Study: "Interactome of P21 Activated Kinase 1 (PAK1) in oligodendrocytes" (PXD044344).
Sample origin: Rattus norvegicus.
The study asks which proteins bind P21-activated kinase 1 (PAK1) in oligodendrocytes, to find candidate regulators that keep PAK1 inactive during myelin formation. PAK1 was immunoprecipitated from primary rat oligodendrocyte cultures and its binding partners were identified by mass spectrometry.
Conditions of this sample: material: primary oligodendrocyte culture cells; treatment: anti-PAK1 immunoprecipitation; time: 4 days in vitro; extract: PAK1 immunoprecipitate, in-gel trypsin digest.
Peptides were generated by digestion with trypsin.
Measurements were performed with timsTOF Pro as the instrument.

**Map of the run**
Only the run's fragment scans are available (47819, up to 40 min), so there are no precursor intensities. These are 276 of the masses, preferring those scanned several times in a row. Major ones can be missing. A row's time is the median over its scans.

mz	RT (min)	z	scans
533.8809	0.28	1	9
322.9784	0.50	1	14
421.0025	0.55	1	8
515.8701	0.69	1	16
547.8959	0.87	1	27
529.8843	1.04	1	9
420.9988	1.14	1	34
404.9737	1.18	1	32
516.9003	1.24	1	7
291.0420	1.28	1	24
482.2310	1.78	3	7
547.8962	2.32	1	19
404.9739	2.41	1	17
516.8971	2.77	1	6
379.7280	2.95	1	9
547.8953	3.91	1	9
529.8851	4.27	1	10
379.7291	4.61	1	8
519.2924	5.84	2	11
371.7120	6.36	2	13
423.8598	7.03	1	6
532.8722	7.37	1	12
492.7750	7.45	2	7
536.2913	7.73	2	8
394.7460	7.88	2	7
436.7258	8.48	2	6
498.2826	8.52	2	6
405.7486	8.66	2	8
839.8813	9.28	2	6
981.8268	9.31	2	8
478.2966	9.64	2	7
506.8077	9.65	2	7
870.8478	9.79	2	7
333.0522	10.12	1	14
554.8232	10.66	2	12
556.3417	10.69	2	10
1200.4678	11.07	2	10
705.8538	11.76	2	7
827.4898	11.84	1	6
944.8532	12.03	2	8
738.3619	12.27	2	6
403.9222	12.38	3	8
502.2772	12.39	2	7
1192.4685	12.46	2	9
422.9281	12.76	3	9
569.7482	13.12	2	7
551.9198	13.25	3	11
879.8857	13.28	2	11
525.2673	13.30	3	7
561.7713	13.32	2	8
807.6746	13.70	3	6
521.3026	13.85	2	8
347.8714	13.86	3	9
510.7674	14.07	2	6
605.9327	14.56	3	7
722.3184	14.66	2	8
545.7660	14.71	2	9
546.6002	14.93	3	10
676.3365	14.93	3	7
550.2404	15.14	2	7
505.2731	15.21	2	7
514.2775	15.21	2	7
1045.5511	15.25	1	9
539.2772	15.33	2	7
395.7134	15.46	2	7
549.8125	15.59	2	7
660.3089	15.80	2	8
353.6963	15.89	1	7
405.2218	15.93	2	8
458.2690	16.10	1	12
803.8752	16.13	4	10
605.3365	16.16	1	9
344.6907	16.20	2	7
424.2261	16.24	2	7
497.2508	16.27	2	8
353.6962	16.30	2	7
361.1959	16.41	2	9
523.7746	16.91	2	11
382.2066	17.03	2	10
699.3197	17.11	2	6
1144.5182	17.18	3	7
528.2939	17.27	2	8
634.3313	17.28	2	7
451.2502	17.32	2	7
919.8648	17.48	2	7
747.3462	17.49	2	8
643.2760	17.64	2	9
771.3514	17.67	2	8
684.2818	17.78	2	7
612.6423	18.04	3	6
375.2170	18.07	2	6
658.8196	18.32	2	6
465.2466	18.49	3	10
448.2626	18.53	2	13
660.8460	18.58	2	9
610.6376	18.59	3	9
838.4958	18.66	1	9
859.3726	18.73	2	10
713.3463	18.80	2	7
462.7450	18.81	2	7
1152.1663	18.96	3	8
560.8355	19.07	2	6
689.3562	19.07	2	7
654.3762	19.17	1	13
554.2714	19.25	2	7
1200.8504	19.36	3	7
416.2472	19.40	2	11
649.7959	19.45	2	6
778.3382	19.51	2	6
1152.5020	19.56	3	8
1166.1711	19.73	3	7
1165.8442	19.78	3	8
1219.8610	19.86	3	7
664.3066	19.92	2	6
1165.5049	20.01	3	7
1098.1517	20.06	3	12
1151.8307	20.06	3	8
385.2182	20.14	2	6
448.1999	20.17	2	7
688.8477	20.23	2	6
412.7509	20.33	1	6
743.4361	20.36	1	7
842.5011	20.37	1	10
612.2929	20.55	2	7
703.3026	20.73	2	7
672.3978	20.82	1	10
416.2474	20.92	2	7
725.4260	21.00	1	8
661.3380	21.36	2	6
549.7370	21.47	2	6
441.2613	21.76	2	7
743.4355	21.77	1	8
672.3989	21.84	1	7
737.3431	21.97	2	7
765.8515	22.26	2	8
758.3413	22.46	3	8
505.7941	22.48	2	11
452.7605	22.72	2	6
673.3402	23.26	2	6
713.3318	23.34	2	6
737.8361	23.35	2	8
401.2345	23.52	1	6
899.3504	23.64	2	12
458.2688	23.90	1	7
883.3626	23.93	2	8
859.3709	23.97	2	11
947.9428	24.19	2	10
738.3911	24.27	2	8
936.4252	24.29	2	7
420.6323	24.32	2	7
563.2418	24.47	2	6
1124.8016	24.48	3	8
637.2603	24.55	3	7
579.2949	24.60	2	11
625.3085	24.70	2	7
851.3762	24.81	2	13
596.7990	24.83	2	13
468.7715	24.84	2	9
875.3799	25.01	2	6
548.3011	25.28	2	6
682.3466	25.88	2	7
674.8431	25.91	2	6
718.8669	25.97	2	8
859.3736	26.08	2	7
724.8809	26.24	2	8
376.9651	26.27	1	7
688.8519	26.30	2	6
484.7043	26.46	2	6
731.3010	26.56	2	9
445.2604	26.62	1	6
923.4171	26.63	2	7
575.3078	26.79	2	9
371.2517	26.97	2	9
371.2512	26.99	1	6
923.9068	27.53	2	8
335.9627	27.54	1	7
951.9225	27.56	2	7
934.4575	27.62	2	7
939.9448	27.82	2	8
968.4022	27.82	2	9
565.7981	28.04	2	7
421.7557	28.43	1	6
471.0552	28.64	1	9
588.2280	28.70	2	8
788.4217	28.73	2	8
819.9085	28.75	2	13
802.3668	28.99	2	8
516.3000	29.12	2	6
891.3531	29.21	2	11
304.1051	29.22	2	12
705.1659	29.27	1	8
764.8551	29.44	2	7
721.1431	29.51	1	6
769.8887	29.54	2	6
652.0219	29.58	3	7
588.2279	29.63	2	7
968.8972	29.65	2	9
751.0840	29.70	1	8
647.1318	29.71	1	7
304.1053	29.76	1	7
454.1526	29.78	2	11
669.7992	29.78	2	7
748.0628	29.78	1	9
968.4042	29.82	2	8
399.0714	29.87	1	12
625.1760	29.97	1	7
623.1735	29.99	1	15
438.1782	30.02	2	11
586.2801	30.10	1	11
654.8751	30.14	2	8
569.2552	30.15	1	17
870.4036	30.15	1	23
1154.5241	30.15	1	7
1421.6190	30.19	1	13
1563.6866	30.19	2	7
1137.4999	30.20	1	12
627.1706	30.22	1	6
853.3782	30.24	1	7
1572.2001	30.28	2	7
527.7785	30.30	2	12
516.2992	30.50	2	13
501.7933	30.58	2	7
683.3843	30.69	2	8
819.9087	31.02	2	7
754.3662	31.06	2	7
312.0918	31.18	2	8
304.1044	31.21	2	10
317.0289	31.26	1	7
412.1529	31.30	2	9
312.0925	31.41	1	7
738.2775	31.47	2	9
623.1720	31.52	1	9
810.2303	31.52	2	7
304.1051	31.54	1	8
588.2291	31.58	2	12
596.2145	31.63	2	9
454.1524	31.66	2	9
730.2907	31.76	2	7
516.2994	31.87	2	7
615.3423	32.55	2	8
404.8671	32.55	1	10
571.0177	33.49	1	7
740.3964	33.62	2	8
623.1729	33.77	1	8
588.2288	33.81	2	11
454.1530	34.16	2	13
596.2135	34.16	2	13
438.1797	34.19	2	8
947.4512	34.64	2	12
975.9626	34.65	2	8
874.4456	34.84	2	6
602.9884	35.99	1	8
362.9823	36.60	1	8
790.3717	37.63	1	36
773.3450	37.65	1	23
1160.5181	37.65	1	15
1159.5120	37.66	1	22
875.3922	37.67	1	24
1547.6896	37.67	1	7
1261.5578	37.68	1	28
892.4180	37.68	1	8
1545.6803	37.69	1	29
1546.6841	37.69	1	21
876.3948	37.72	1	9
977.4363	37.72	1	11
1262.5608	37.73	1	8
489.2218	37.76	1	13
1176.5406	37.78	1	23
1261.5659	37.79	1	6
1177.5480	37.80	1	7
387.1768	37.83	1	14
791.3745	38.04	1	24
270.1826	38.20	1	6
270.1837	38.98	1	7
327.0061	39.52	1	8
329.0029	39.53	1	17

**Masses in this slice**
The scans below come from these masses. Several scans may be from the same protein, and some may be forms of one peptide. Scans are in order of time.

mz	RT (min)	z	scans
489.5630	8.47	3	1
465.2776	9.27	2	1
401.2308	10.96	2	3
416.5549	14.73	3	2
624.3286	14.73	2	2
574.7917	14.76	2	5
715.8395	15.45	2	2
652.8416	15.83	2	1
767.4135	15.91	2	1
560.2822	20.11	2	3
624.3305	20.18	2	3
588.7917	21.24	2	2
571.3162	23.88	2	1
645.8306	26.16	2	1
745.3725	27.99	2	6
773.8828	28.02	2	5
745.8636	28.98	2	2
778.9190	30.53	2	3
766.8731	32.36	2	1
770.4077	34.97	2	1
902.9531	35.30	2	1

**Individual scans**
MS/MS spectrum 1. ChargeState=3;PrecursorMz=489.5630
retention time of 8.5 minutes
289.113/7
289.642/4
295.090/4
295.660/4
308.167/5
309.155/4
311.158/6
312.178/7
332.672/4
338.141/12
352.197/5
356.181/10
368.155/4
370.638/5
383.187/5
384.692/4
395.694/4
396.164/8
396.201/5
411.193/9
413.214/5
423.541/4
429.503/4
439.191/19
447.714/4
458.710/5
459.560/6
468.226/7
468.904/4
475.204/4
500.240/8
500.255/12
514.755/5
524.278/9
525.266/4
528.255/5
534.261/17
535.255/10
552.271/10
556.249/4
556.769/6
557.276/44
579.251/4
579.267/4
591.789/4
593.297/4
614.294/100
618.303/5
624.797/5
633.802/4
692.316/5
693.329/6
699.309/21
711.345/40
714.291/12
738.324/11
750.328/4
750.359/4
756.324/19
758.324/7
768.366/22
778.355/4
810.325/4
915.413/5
Peptide call: AEHTLM(ox)GPGGSTHR
Probability: 99%
Annotation: y6 614.294, y5 557.276, y7 711.345, y8 768.366, b6 699.309, b7 756.324, b4 439.191, b5-H2O 534.261, b3 338.141, y4 500.255, b7-H2O 738.324, y7++ 356.181, b5 552.271, a5 524.278, a4 411.193, precursor-CH4SO+++ 468.226, y2 312.178, y7-H2O 693.329, y11-NH3++ 556.769, y9 915.413, y3-NH3 396.201, y10++ 514.755, y12-H2O++ 624.797, HTL internal 352.197, EHT internal 368.155, y8++ 384.692, b10-H2O++ 475.204, y8-H2O 750.359, y12++ 633.802

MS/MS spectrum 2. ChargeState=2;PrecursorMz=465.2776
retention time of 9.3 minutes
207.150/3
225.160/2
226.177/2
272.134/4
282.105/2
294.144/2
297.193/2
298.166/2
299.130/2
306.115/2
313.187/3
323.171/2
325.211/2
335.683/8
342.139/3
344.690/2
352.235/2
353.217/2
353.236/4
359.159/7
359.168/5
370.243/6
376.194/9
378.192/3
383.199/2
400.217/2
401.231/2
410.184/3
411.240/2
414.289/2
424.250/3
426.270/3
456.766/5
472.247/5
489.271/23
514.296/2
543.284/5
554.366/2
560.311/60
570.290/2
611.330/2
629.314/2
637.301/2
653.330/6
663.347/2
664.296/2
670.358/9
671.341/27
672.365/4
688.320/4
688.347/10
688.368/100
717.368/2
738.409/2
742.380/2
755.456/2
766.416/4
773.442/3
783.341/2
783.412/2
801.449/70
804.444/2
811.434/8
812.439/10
Peptide call: KLQALSNR
Probability: 99%
Annotation: y6 688.368, y7 801.449, y5 560.311, y6-NH3 671.341, y4 489.271, y6-H2O 670.358, y3 376.194, y6-H2O++ 335.683, b3 370.243, precursor-NH3++ 456.766, y3-NH3 359.168, y5-NH3 543.284, y4-NH3 472.247, y2-NH3 272.134, b4-NH3 424.250, LQAL internal 426.270, LQA internal 313.187, b7-NH3 738.409, y6++ 344.690, b3-NH3 353.217, y7++ 401.231, b3-H2O 352.235, b5 554.366, QALS internal 400.217, b2-NH3 225.160

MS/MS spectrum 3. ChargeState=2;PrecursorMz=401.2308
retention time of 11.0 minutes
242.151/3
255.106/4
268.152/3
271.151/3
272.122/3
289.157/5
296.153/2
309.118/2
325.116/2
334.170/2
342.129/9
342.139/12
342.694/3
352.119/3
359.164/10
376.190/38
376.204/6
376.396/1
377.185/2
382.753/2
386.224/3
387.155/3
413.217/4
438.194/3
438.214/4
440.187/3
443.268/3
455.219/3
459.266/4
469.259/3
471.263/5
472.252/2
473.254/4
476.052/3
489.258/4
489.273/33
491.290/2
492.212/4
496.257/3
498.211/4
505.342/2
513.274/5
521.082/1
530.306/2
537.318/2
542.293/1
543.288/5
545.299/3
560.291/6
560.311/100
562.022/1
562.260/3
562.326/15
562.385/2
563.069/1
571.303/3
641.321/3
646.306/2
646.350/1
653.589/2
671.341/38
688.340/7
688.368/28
Relative to scan 2, the neutral mass is about 128.09 Da lighter. Shared peaks include scan 2's y3, y4, y5 and y6. Shifted by that mass: that scan's b3 to 242.151 (b2 here).
Peptide call: LQALSNR
Probability: 99%
Annotation: y5 560.311, y3 376.190, y6-NH3 671.341, y4 489.273, y6 688.368, y3-NH3 359.164, y2 289.157, y5-NH3 543.288, y4-H2O 471.263, y2-H2O 271.151, b2 242.151, y4-NH3 472.252

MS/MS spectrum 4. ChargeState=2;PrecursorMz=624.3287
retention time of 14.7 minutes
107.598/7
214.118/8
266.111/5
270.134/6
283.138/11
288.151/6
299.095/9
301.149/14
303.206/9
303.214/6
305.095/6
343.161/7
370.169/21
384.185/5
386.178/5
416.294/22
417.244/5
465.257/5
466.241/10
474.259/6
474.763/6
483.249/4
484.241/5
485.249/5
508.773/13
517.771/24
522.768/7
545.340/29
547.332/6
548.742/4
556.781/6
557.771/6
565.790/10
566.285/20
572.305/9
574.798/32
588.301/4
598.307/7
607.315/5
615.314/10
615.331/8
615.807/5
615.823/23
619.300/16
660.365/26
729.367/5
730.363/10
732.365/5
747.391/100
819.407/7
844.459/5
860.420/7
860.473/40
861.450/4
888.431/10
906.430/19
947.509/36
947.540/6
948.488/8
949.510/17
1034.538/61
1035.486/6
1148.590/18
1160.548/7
Peptide call: VNSSLSDELRK
Probability: 99%
Annotation: y6 747.391, y9 1034.538, y7 860.473, y8 947.509, y10++ 574.798, y4 545.340, y5 660.365, y9++ 517.771, precursor-NH3++ 615.823, y3 416.294, b4-H2O 370.169, y10-NH3++ 566.285, y10 1148.590, b3 301.149, y9-H2O++ 508.773, b3-H2O 283.138, y6-NH3 730.363, y10-H2O++ 565.790, precursor-H2O++ 615.331, b2 214.118, y2 303.214, y8++ M+1 474.763, y8++ 474.259, y8-H2O++ 465.257, b5-NH3 484.241, b5-H2O 483.249, b6 588.301

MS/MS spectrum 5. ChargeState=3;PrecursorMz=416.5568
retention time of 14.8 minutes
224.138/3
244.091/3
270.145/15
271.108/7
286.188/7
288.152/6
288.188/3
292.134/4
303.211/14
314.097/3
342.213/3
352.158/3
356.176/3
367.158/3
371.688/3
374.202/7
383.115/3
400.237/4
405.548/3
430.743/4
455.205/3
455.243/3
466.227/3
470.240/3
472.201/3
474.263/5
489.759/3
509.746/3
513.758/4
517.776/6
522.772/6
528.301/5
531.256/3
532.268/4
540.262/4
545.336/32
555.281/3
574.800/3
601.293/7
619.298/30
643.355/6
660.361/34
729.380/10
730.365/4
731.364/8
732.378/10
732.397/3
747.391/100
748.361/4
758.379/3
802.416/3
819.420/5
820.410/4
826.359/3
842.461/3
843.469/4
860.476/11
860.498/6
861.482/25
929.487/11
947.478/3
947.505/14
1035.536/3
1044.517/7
The same neutral mass as scan 4, in a different charge state and at about the same time. Recurring here: scan 4's y4, y5, y6, y7, y8, y8++, y9++ and y10++.
Peptide call: VNSSLSDELRK
Probability: 99%
Annotation: y6 747.391, y5 660.361, y4 545.336, y2 303.211, y8 947.505, y8-H2O 929.487, y7 860.476, y6-H2O 729.380, y6++ 374.202, y2-NH3 286.188, SSL internal 288.152, y9++ 517.776, y8++ 474.263, y4-NH3 528.301, y6-NH3 730.365, y7++ 430.743, y10++ 574.800, y7-H2O 842.461

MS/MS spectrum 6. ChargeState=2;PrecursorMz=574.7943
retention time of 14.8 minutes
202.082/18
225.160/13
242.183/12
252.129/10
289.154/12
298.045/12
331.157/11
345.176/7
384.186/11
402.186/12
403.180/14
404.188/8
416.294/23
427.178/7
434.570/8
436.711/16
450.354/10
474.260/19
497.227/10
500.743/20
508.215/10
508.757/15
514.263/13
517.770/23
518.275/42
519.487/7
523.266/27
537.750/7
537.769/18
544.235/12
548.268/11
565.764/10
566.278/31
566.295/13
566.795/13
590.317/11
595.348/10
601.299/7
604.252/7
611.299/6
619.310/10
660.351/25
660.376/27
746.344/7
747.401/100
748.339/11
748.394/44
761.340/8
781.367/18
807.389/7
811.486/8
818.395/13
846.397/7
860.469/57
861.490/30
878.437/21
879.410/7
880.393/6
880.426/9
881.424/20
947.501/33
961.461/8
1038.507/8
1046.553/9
Compared with scan 4, the neutral mass is about 99.07 Da lighter. Recurring here: that scan's y3, y5, y6, y7, y8, y8++ and y9++. Moved by the same mass: that scan's b3 to 202.082 (b2 here).
Peptide call: NSSLSDELRK
Probability: 99%
Annotation: y6 747.401, y7 860.469, y8 947.501, precursor-NH3++ 566.278, y5 660.376, y3 416.294, y9++ 517.770, y8++ 474.260, b2 202.082, SLSD internal 403.180, b4-H2O 384.186, b6 604.252, b8 846.397

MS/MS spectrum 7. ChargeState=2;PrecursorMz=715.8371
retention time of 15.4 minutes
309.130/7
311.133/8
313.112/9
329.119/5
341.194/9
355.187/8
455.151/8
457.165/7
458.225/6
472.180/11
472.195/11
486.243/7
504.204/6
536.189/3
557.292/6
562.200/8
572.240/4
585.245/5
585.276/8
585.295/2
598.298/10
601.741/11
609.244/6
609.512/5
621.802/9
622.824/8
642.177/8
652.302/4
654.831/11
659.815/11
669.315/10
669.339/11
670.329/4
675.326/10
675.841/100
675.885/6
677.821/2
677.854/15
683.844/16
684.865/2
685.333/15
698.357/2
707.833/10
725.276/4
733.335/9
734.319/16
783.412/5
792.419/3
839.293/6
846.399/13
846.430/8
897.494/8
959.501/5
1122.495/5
Peptide call: NGHYIIPQM(ox)ADR
Probability: 90%
Annotation: precursor-CH4SO++ 683.844, y7 846.399, b4 472.195, y6 733.335, y10-NH3++ 621.802, b5 585.276, b3 309.130, y8 959.501, b6 698.357

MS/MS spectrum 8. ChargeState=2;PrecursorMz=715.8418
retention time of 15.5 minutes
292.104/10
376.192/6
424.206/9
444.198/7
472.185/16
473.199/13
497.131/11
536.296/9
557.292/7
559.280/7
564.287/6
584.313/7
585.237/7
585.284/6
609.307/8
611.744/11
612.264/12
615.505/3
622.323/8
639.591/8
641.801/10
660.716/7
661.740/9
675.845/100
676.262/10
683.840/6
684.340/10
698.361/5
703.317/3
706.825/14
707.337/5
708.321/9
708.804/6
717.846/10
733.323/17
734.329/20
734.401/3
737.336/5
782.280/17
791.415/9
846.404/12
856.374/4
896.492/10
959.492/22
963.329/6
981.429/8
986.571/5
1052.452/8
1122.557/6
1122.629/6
Same precursor as scan 7 and at about the same time. Shared peaks include scan 7's b4, b5, b6, y6, y7 and y8.
Peptide call: NGHYIIPQM(ox)ADR
Probability: 90%
Annotation: y8 959.492, y6 733.323, b4 472.185, precursor-H2O++ 706.825, y7 846.404, b3-NH3 292.104, a4 444.198, b5 585.284, y9 1122.557, precursor-CH4SO++ 683.840, precursor-NH3++ 707.337, b6 698.361

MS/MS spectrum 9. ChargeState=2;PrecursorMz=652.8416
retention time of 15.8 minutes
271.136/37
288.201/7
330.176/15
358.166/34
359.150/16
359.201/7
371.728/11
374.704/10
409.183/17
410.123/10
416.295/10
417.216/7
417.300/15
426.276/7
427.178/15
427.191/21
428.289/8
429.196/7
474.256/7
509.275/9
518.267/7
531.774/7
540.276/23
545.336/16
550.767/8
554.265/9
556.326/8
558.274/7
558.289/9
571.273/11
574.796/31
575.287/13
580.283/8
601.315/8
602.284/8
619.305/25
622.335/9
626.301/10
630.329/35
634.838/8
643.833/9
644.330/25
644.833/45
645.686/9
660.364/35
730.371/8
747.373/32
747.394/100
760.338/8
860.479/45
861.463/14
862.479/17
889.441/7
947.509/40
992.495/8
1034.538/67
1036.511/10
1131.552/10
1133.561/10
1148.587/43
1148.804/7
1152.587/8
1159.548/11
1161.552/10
Compared with scan 5, the neutral mass is about 57.02 Da heavier. The peaks in common include that scan's y4, y5, y6, y7, y8, y8++ and y10++.
Peptide call: (cam)-VNSSLSDELRK
Probability: 85%
Annotation: y6 747.394, y9 1034.538, y7 860.479, y10 1148.587, y8 947.509, b2 271.136, y5 660.364, b3 358.166, y10++ 574.796, precursor-NH3++ 644.330, b5-H2O 540.276, b4-H2O 427.191, y4 545.336, a3 330.176, b10-NH3++ 571.273, y3 416.295, y10-NH3 1131.552, b5 558.289, precursor-H2O++ 643.833, y6-NH3 730.371, b7 760.338, y8++ 474.256

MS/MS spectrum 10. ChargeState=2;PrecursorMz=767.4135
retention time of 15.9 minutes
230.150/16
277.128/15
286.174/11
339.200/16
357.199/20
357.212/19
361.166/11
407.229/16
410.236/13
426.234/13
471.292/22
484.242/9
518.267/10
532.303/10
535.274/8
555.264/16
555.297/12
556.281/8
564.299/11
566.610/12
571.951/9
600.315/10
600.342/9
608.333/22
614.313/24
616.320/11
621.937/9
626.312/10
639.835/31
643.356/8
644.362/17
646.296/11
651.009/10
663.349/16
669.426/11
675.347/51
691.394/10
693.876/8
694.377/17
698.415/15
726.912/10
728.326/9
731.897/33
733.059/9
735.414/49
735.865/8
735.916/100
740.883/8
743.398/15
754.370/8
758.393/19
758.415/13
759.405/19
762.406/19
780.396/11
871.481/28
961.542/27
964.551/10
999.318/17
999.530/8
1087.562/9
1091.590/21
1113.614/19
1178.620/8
Peptide call: ALATSEAKVQQLM(ox)K
Probability: 99%
Annotation: y12++ 675.347, precursor-CH4SO++ 735.414, y13++ 731.897, y11++ 639.835, b9 871.481, y8 961.542, y4-CH4SO 471.292, b4 357.212, y10-CH4SO 1113.614, y6 762.406, b13++ 694.377, b4-H2O 339.200, y5 663.349, y2-CH4SO 230.150, b6-H2O 555.264, y3 407.229, y6-CH4SO 698.415, precursor-H2O++ 758.415, b5-H2O 426.234, b11-H2O++ 555.297, LAT internal 286.174, b11++ 564.299, b7-H2O 626.312, y4-NH3 518.267, b10 999.530, y12-CH4SO++ 643.356

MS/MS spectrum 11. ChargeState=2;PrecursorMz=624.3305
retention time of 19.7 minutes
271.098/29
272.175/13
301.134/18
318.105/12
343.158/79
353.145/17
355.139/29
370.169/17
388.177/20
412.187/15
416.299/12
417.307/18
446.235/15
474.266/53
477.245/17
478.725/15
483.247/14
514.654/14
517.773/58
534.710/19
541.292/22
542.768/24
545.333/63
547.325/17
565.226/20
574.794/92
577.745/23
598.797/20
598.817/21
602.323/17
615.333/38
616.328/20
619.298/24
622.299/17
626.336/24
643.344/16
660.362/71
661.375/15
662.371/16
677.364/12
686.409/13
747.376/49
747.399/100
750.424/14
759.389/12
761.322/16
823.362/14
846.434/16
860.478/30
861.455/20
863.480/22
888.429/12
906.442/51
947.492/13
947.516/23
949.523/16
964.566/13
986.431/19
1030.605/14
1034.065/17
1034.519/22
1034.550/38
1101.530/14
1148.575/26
Same neutral mass as scan 5, in a different charge state, but 5 min later. Recurring here: that scan's y4, y5, y6, y7, y8, y8++, y9++ and y10++.
Peptide call: VNSSLSDELRK
Probability: 99%
Annotation: y6 747.399, y10++ 574.794, y5 660.362, y4 545.333, y9++ 517.773, y8++ 474.266, precursor-H2O++ 615.333, y9 1034.550, y7 860.478, y10 1148.575, b10-NH3++ 542.768, y8 947.516, b4 388.177, b4-H2O 370.169, y5-NH3 643.344, b10 1101.530, b5-H2O 483.247, y3 416.299

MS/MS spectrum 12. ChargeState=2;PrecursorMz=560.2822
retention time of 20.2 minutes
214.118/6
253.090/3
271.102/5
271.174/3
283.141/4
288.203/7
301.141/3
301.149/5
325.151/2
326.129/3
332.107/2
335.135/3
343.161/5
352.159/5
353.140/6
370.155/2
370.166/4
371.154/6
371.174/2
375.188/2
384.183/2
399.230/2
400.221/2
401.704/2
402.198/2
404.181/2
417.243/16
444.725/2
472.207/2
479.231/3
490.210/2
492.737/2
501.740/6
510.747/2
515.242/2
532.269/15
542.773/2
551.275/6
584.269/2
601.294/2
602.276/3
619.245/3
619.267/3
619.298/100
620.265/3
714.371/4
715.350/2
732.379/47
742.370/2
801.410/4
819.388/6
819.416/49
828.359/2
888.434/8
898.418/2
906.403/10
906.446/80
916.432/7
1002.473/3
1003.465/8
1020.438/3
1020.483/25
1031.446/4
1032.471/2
Against scan 4, this peptide measures about 128.09 Da lighter. Shared peaks include that scan's b2 and b3. Shifted by that mass: scan 4's y3 to 288.203 (y2 here), y4 to 417.243 (y3 here), y5 to 532.269 (y4 here), y6 to 619.298 (y5 here), y7 to 732.379 (y6 here).
Peptide call: VNSSLSDELR
Probability: 99%
Annotation: y5 619.298, y8 906.446, y7 819.416, y6 732.379, y9 1020.483, y3 417.243, y4 532.269, y9-NH3 1003.465, y8-H2O 888.434, y2 288.203, b4-NH3 371.154, precursor-H2O++ 551.275, b2 214.118, y9-H2O++ 501.740, b3 301.149, y6-H2O 714.371, y7-H2O 801.410, b4-H2O 370.166, b3-H2O 283.141, y9-H2O 1002.473, y2-NH3 271.174, y5-NH3 602.276, y4-NH3 515.242, y3-H2O 399.230, y5-H2O 601.294, SDE internal 332.107, SSLS internal 375.188, y8-H2O++ 444.725, y7-NH3++ 401.704, y9++ 510.747, y3-NH3 400.221, y6-NH3 715.350, NSSL internal 402.198

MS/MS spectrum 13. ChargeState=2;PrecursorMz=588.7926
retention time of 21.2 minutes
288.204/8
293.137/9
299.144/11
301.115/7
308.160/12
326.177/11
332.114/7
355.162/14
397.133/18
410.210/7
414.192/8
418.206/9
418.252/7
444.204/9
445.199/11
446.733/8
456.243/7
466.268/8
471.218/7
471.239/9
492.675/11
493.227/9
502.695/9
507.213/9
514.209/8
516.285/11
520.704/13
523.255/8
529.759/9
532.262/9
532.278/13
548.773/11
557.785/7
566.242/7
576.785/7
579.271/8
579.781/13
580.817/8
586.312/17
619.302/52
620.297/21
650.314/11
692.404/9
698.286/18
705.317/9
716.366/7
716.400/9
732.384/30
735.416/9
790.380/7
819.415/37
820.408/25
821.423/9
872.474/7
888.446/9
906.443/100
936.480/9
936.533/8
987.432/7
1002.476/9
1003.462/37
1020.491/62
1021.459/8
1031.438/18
Relative to scan 12, this peptide measures about 57.02 Da heavier. Recurring here: scan 12's y2, y4, y5, y6, y7, y8 and y9.
Peptide call: (cam)-VNSSLSDELR
Probability: 90%
Annotation: y8 906.443, y9 1020.491, y5 619.302, y7 819.415, y9-NH3 1003.462, y6 732.384, y4 532.278, precursor-H2O++ 579.781, b4 445.199, y8-H2O 888.446, b9 1002.476, y2 288.204, y7++ 410.210

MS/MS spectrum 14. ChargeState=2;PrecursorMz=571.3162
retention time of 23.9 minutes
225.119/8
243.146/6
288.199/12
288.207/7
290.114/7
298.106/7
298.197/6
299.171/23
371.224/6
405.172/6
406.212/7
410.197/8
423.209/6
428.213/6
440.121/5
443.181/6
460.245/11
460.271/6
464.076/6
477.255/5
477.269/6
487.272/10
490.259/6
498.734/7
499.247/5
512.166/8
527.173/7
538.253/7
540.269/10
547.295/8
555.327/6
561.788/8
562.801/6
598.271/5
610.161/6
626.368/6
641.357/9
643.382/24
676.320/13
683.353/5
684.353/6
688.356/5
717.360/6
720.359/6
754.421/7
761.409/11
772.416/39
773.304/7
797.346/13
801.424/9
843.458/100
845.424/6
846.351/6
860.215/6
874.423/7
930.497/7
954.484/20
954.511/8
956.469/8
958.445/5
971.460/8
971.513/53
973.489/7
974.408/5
Peptide call: (cam)-LQAENLQLR
Probability: 85%
Annotation: y7 843.458, y8 971.513, y6 772.416, y5 643.382, b2 299.171, y8-NH3 954.511, y6-H2O 754.421, y2 288.207, precursor-NH3++ 562.801, y5-NH3 626.368, AENL internal 428.213, QAEN internal 443.181, y8-H2O++ 477.255, b4 499.247

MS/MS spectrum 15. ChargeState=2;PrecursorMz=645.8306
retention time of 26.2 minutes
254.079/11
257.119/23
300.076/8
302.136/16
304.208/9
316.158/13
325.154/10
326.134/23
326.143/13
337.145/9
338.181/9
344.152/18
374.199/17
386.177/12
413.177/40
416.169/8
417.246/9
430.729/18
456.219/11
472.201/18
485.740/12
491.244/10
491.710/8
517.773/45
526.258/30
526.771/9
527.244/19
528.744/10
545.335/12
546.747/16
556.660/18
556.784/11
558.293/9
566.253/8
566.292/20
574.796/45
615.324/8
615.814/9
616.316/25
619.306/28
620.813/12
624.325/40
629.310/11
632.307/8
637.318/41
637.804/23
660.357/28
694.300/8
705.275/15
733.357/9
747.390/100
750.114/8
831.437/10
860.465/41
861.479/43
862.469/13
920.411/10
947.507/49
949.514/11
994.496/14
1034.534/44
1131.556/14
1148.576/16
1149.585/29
Against scan 9, this peptide measures about 14.02 Da lighter. The peaks in common include that scan's y4, y5, y6, y7, y8, y9, y10 and y10++. Shifted by that mass: scan 9's b2 to 257.119, b3 to 344.152.
Peptide call: (carb)-VNSSLSDELRK
Probability: 85%
Annotation: y6 747.390, y8 947.507, y9++ 517.773, y10++ 574.796, y9 1034.534, y7 860.465, precursor-NH3++ 637.318, b4-H2O 413.177, b5-H2O 526.258, y5 660.357, b2 257.119, b5-NH3 527.244, b3 344.152, y6++ 374.199, y10 1148.576, y10-NH3 1131.556, a3 316.158, b3-H2O 326.143, y4 545.335

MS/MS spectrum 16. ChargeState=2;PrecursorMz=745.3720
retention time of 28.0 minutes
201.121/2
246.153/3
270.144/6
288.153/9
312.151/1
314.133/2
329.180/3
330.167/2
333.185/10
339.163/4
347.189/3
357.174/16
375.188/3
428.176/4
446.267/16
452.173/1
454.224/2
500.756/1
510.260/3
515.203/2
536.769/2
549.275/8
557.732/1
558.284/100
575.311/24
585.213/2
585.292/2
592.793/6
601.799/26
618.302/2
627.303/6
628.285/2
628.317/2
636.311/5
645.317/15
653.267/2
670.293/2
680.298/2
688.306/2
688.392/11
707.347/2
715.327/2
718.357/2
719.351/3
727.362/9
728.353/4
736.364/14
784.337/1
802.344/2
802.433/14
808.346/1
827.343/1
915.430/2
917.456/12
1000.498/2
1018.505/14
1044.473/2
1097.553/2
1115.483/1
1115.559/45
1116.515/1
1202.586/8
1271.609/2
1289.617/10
Peptide call: SLSSPTDNLELSAR
Probability: 99%
Annotation: y10++ 558.284, y10 1115.559, y11++ 601.799, y5 575.311, b4-H2O 357.174, y4 446.267, y12++ 645.317, y7 802.433, precursor-H2O++ 736.364, y9 1018.505, y8 917.456, y6 688.392, y3 333.185, y12 1289.617, b3 288.153, y11 1202.586, y10-H2O++ 549.275, b3-H2O 270.144, y11-H2O++ 592.793, y12-H2O++ 636.311, PTDN internal 428.176, y2 246.153, b4 375.188, a4 347.189, b9 915.430, b10 1044.473, b8 802.344, PTD internal 314.133, b5-H2O 454.224, b7-H2O 670.293, y9-H2O 1000.498, b2 201.121, b7 688.306, y12-H2O 1271.609, y10-H2O 1097.553, y9-H2O++ 500.756, b8-H2O 784.337

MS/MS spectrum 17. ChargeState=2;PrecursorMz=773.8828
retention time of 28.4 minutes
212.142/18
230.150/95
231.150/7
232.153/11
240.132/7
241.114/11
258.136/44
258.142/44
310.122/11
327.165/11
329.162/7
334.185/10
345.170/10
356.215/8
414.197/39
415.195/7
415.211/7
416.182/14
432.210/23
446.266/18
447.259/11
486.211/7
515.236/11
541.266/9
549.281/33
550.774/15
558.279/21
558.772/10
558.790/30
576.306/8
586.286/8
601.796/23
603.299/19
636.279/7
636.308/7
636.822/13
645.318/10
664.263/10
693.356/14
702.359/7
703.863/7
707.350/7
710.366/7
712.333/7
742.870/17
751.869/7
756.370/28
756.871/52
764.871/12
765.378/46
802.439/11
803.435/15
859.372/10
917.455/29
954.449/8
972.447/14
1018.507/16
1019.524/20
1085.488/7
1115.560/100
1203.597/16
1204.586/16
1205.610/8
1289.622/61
Compared with scan 16, this peptide measures about 57.02 Da heavier. The peaks in common include scan 16's y7, y8, y9, y10, y10++, y11++, y12 and y12++. Shifted by that mass: that scan's b2 to 258.142, b3 to 345.170, b4 to 432.210, b8 to 859.372, b9 to 972.447.
Peptide call: (cam)-SLSSPTDNLELSAR
Probability: 70%
Annotation: y10 1115.560, a2 230.150, y12 1289.622, precursor-NH3++ 765.378, b2 258.142, b4-H2O 414.197, y10-H2O++ 549.281, y8 917.455, b4 432.210, y11++ 601.796, y10++ 558.279, y4 446.266, y9 1018.507, y13-NH3++ 693.356, b9 972.447, precursor-H2O++ 764.871, b3-H2O 327.165, y7 802.439, y12++ 645.318, b8 859.372, b3 345.170, b9-H2O 954.449, LEL internal 356.215, y12-H2O++ 636.308, b2-H2O 240.132

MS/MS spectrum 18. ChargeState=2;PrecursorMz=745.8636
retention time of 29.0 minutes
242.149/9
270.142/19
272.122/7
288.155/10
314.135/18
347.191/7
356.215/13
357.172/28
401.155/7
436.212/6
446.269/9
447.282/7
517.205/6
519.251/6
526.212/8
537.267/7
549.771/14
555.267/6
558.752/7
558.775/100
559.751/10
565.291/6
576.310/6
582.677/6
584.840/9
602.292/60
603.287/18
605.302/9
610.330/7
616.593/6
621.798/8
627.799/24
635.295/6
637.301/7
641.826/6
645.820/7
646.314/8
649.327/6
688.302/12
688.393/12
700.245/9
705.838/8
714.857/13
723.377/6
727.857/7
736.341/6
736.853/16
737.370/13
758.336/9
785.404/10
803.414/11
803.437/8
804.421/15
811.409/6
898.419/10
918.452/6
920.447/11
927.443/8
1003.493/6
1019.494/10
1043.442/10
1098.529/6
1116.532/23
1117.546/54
Compared with scan 16, the neutral mass is about 0.98 Da heavier. Shared peaks include that scan's b3, b7, y4 and y6. Moved by the same mass, divided by the ion's charge: scan 16's y8 to 918.452, y9 to 1019.494, y10 to 1116.532, y10++ to 558.775, y11++ to 602.292.
Peptide call: SLSSPTDN(deam)LELSAR
Probability: 98%
Annotation: y10++ 558.775, y11++ 602.292, b4-H2O 357.172, y10 1116.532, b3-H2O 270.142, PTD internal 314.135, precursor-H2O++ 736.853, y10-H2O++ 549.771, LEL internal 356.215, precursor-NH3++ 737.370, b7 688.302, y6 688.393, y7-H2O 785.404, b9-H2O 898.419, y9 1019.494, b3 288.155, y4 446.269, y7 803.437, y12++ 645.820, SSP internal 272.122, y12-NH3++ 637.301, y10-H2O 1098.529, y8 918.452, b6-H2O 555.267

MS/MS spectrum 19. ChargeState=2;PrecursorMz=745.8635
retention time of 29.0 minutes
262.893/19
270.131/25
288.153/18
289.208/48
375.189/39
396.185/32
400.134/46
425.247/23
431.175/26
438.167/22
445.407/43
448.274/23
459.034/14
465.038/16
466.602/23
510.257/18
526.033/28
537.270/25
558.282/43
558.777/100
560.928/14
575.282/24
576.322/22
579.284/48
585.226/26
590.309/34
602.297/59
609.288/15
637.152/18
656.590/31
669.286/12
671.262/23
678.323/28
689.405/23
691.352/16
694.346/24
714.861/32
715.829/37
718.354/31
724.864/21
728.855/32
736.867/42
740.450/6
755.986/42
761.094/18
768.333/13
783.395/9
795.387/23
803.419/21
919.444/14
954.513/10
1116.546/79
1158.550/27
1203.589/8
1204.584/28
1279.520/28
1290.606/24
Same precursor as scan 18 and at about the same time. Recurring here: that scan's b3, y7, y10, y10++ and y11++.
Peptide call: SLSSPTDN(deam)LELSAR
Probability: 50%
Annotation: y10++ 558.777, y10 1116.546, y11++ 602.297, y5-NH3 558.282, precursor-H2O++ 736.867, b4 375.189, b11 1158.550, y12 1290.606, y7 803.419, b3 288.153, y9++ 510.257, y11 1203.589

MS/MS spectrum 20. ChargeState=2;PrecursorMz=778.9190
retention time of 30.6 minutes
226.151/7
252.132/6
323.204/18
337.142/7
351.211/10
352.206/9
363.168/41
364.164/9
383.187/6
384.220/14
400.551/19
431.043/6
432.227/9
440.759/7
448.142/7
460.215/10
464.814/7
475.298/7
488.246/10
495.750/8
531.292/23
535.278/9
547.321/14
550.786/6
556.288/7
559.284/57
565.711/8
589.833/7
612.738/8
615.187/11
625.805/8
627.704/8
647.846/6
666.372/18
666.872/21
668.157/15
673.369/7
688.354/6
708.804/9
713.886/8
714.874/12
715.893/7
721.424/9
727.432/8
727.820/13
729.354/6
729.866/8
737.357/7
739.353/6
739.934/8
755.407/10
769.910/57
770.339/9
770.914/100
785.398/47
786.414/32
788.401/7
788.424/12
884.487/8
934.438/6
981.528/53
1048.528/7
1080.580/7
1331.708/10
Peptide call: QPPGPVPVPSLPSER
Probability: 90%
Annotation: precursor-H2O++ 769.910, b6-NH3 559.284, y9 981.528, b4-NH3 363.168, y13++ M+1 666.872, y13++ 666.372, PGPVPV internal 547.321, b8-NH3 755.407, y13 1331.708, y4 488.246, b5-NH3 460.215, y8 884.487, b7 673.369, PPG internal 252.132, y6 688.354

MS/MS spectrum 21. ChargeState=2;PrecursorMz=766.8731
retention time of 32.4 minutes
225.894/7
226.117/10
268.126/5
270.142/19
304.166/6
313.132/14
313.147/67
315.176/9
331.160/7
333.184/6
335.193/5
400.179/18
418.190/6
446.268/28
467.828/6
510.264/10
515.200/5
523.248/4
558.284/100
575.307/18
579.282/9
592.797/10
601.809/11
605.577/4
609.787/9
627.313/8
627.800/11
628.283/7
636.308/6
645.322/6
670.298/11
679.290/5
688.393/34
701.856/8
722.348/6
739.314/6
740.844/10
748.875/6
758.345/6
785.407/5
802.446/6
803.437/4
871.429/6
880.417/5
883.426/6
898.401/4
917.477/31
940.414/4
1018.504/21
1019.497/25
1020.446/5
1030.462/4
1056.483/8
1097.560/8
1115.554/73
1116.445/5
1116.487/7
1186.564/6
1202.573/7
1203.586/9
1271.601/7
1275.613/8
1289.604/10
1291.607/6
Relative to scan 16, this peptide measures about 43.00 Da heavier. The peaks in common include that scan's y8, y9, y10, y10++, y11, y11++, y12 and y12++. Shifted by that mass: scan 16's b3 to 331.160, b4 to 418.190.
Peptide call: (carb)-SLSSPTDNLELSAR
Probability: 90%
Annotation: y10++ 558.284, y10 1115.554, b3-H2O 313.147, y6 688.393, y8 917.477, y4 446.268, y9 1018.504, b4-H2O 400.179, y5 575.307, y11++ 601.809, PTDNLE internal 670.298, y12 1289.604, b2-H2O 226.117, y11-H2O++ 592.797, y11 M+1 1203.586, y3-H2O 315.176, y13++ 701.856, y10-H2O 1097.560, y11 1202.573, b3 331.160, y12-H2O 1271.601, y3 333.184, y7 802.446, y12-H2O++ 636.308, y12++ 645.322, b4 418.190, y7-NH3 785.407, b9-H2O 940.414

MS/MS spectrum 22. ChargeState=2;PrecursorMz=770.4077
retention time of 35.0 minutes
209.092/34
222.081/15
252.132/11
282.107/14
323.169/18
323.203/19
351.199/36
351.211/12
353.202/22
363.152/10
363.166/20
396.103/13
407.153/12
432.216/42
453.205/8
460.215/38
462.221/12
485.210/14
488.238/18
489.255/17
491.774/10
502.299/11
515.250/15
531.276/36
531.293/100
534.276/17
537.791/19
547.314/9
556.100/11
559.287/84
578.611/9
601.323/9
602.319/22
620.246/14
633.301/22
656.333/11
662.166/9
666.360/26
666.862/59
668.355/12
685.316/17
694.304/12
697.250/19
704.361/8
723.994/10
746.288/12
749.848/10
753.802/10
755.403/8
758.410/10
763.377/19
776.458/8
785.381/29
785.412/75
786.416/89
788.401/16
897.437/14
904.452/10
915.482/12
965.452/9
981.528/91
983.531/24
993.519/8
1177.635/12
Compared with scan 20, this peptide measures about 17.02 Da lighter. Recurring here: scan 20's y4, y9 and y13++. Moved by the same mass: that scan's b7 to 656.333.
Peptide call: (pyro)-QPPGPVPVPSLPSER
Probability: 99%
Annotation: y9 981.528, b6 559.287, y7 785.412, b5 460.215, PGPV internal 351.199, b2 209.092, y13++ 666.360, b4 363.166, y4 488.238, y11 1177.635, PPG internal 252.132, b7 656.333, y5 601.323, b8 755.403

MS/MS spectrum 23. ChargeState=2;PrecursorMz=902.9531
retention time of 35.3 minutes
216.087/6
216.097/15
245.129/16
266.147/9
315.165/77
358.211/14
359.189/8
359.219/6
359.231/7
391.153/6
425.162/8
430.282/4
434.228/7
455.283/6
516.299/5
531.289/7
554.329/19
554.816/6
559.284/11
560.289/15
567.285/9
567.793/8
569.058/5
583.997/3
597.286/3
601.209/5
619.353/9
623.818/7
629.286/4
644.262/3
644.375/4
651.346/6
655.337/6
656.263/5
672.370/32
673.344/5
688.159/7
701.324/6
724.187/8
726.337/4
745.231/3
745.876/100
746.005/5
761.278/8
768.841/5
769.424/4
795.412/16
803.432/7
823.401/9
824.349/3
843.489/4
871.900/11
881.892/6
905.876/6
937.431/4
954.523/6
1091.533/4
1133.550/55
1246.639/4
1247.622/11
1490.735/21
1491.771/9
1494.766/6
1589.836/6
Peptide call: (cam)-SAVPFLPVNPEYSATR
Probability: 65%
Annotation: y13++ 745.876, b3 315.165, y10 1133.550, b6 672.370, y13 1490.735, PFLPV internal 554.329, PF internal 245.129, y14++ 795.412, b2 216.097, PFL internal 358.211, b5 559.284, y10++ 567.285, y7 823.401, a5 531.289, y11++ 623.818, y4 434.228, y14 1589.836, y6 726.337, a6 644.375, y8 937.431, y11 1246.639, b7 769.424, y5 597.286

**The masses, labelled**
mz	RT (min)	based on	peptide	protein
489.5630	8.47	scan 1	AEHTLM(ox)GPGGSTHR	Git1
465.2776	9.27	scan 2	KLQALSNR	Git1
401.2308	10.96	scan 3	LQALSNR	Git1
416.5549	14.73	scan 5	VNSSLSDELRK	Git1
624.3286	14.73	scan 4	VNSSLSDELRK	Git1
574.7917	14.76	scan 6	NSSLSDELRK	Git1
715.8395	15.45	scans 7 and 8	NGHYIIPQM(ox)ADR	Git1
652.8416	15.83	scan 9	(cam)-VNSSLSDELRK	Git1
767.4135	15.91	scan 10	ALATSEAKVQQLM(ox)K	Git1
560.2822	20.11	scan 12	VNSSLSDELR	Git1
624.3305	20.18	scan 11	VNSSLSDELRK	Git1
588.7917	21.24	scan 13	(cam)-VNSSLSDELR	Git1
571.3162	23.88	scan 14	(cam)-LQAENLQLR	Git1
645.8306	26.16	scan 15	(carb)-VNSSLSDELRK	Git1
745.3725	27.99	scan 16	SLSSPTDNLELSAR	Git1
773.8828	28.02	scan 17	(cam)-SLSSPTDNLELSAR (uncertain)	Git1, if the peptide is right
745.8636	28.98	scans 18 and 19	SLSSPTDN(deam)LELSAR	Git1
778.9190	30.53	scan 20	QPPGPVPVPSLPSER	Git1
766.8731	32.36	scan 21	(carb)-SLSSPTDNLELSAR	Git1
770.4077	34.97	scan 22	(pyro)-QPPGPVPVPSLPSER	Git1
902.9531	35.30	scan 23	(cam)-SAVPFLPVNPEYSATR (uncertain)	Git1, if the peptide is right

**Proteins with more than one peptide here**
- Scans 1, 2, 3, 4, 5, 6, 7, 8, 9, 10, 11, 12, 13, 14, 15, 16, 18, 20, 21 and 22: 11 peptides of ARF GTPase-activating protein GIT1 (Git1, Q9Z272). These scans cover residues 243-254, 276-283, 368-381, 441-465 and 473-510 of its 770 residues. Scans 17, 19 and 23 may belong here too.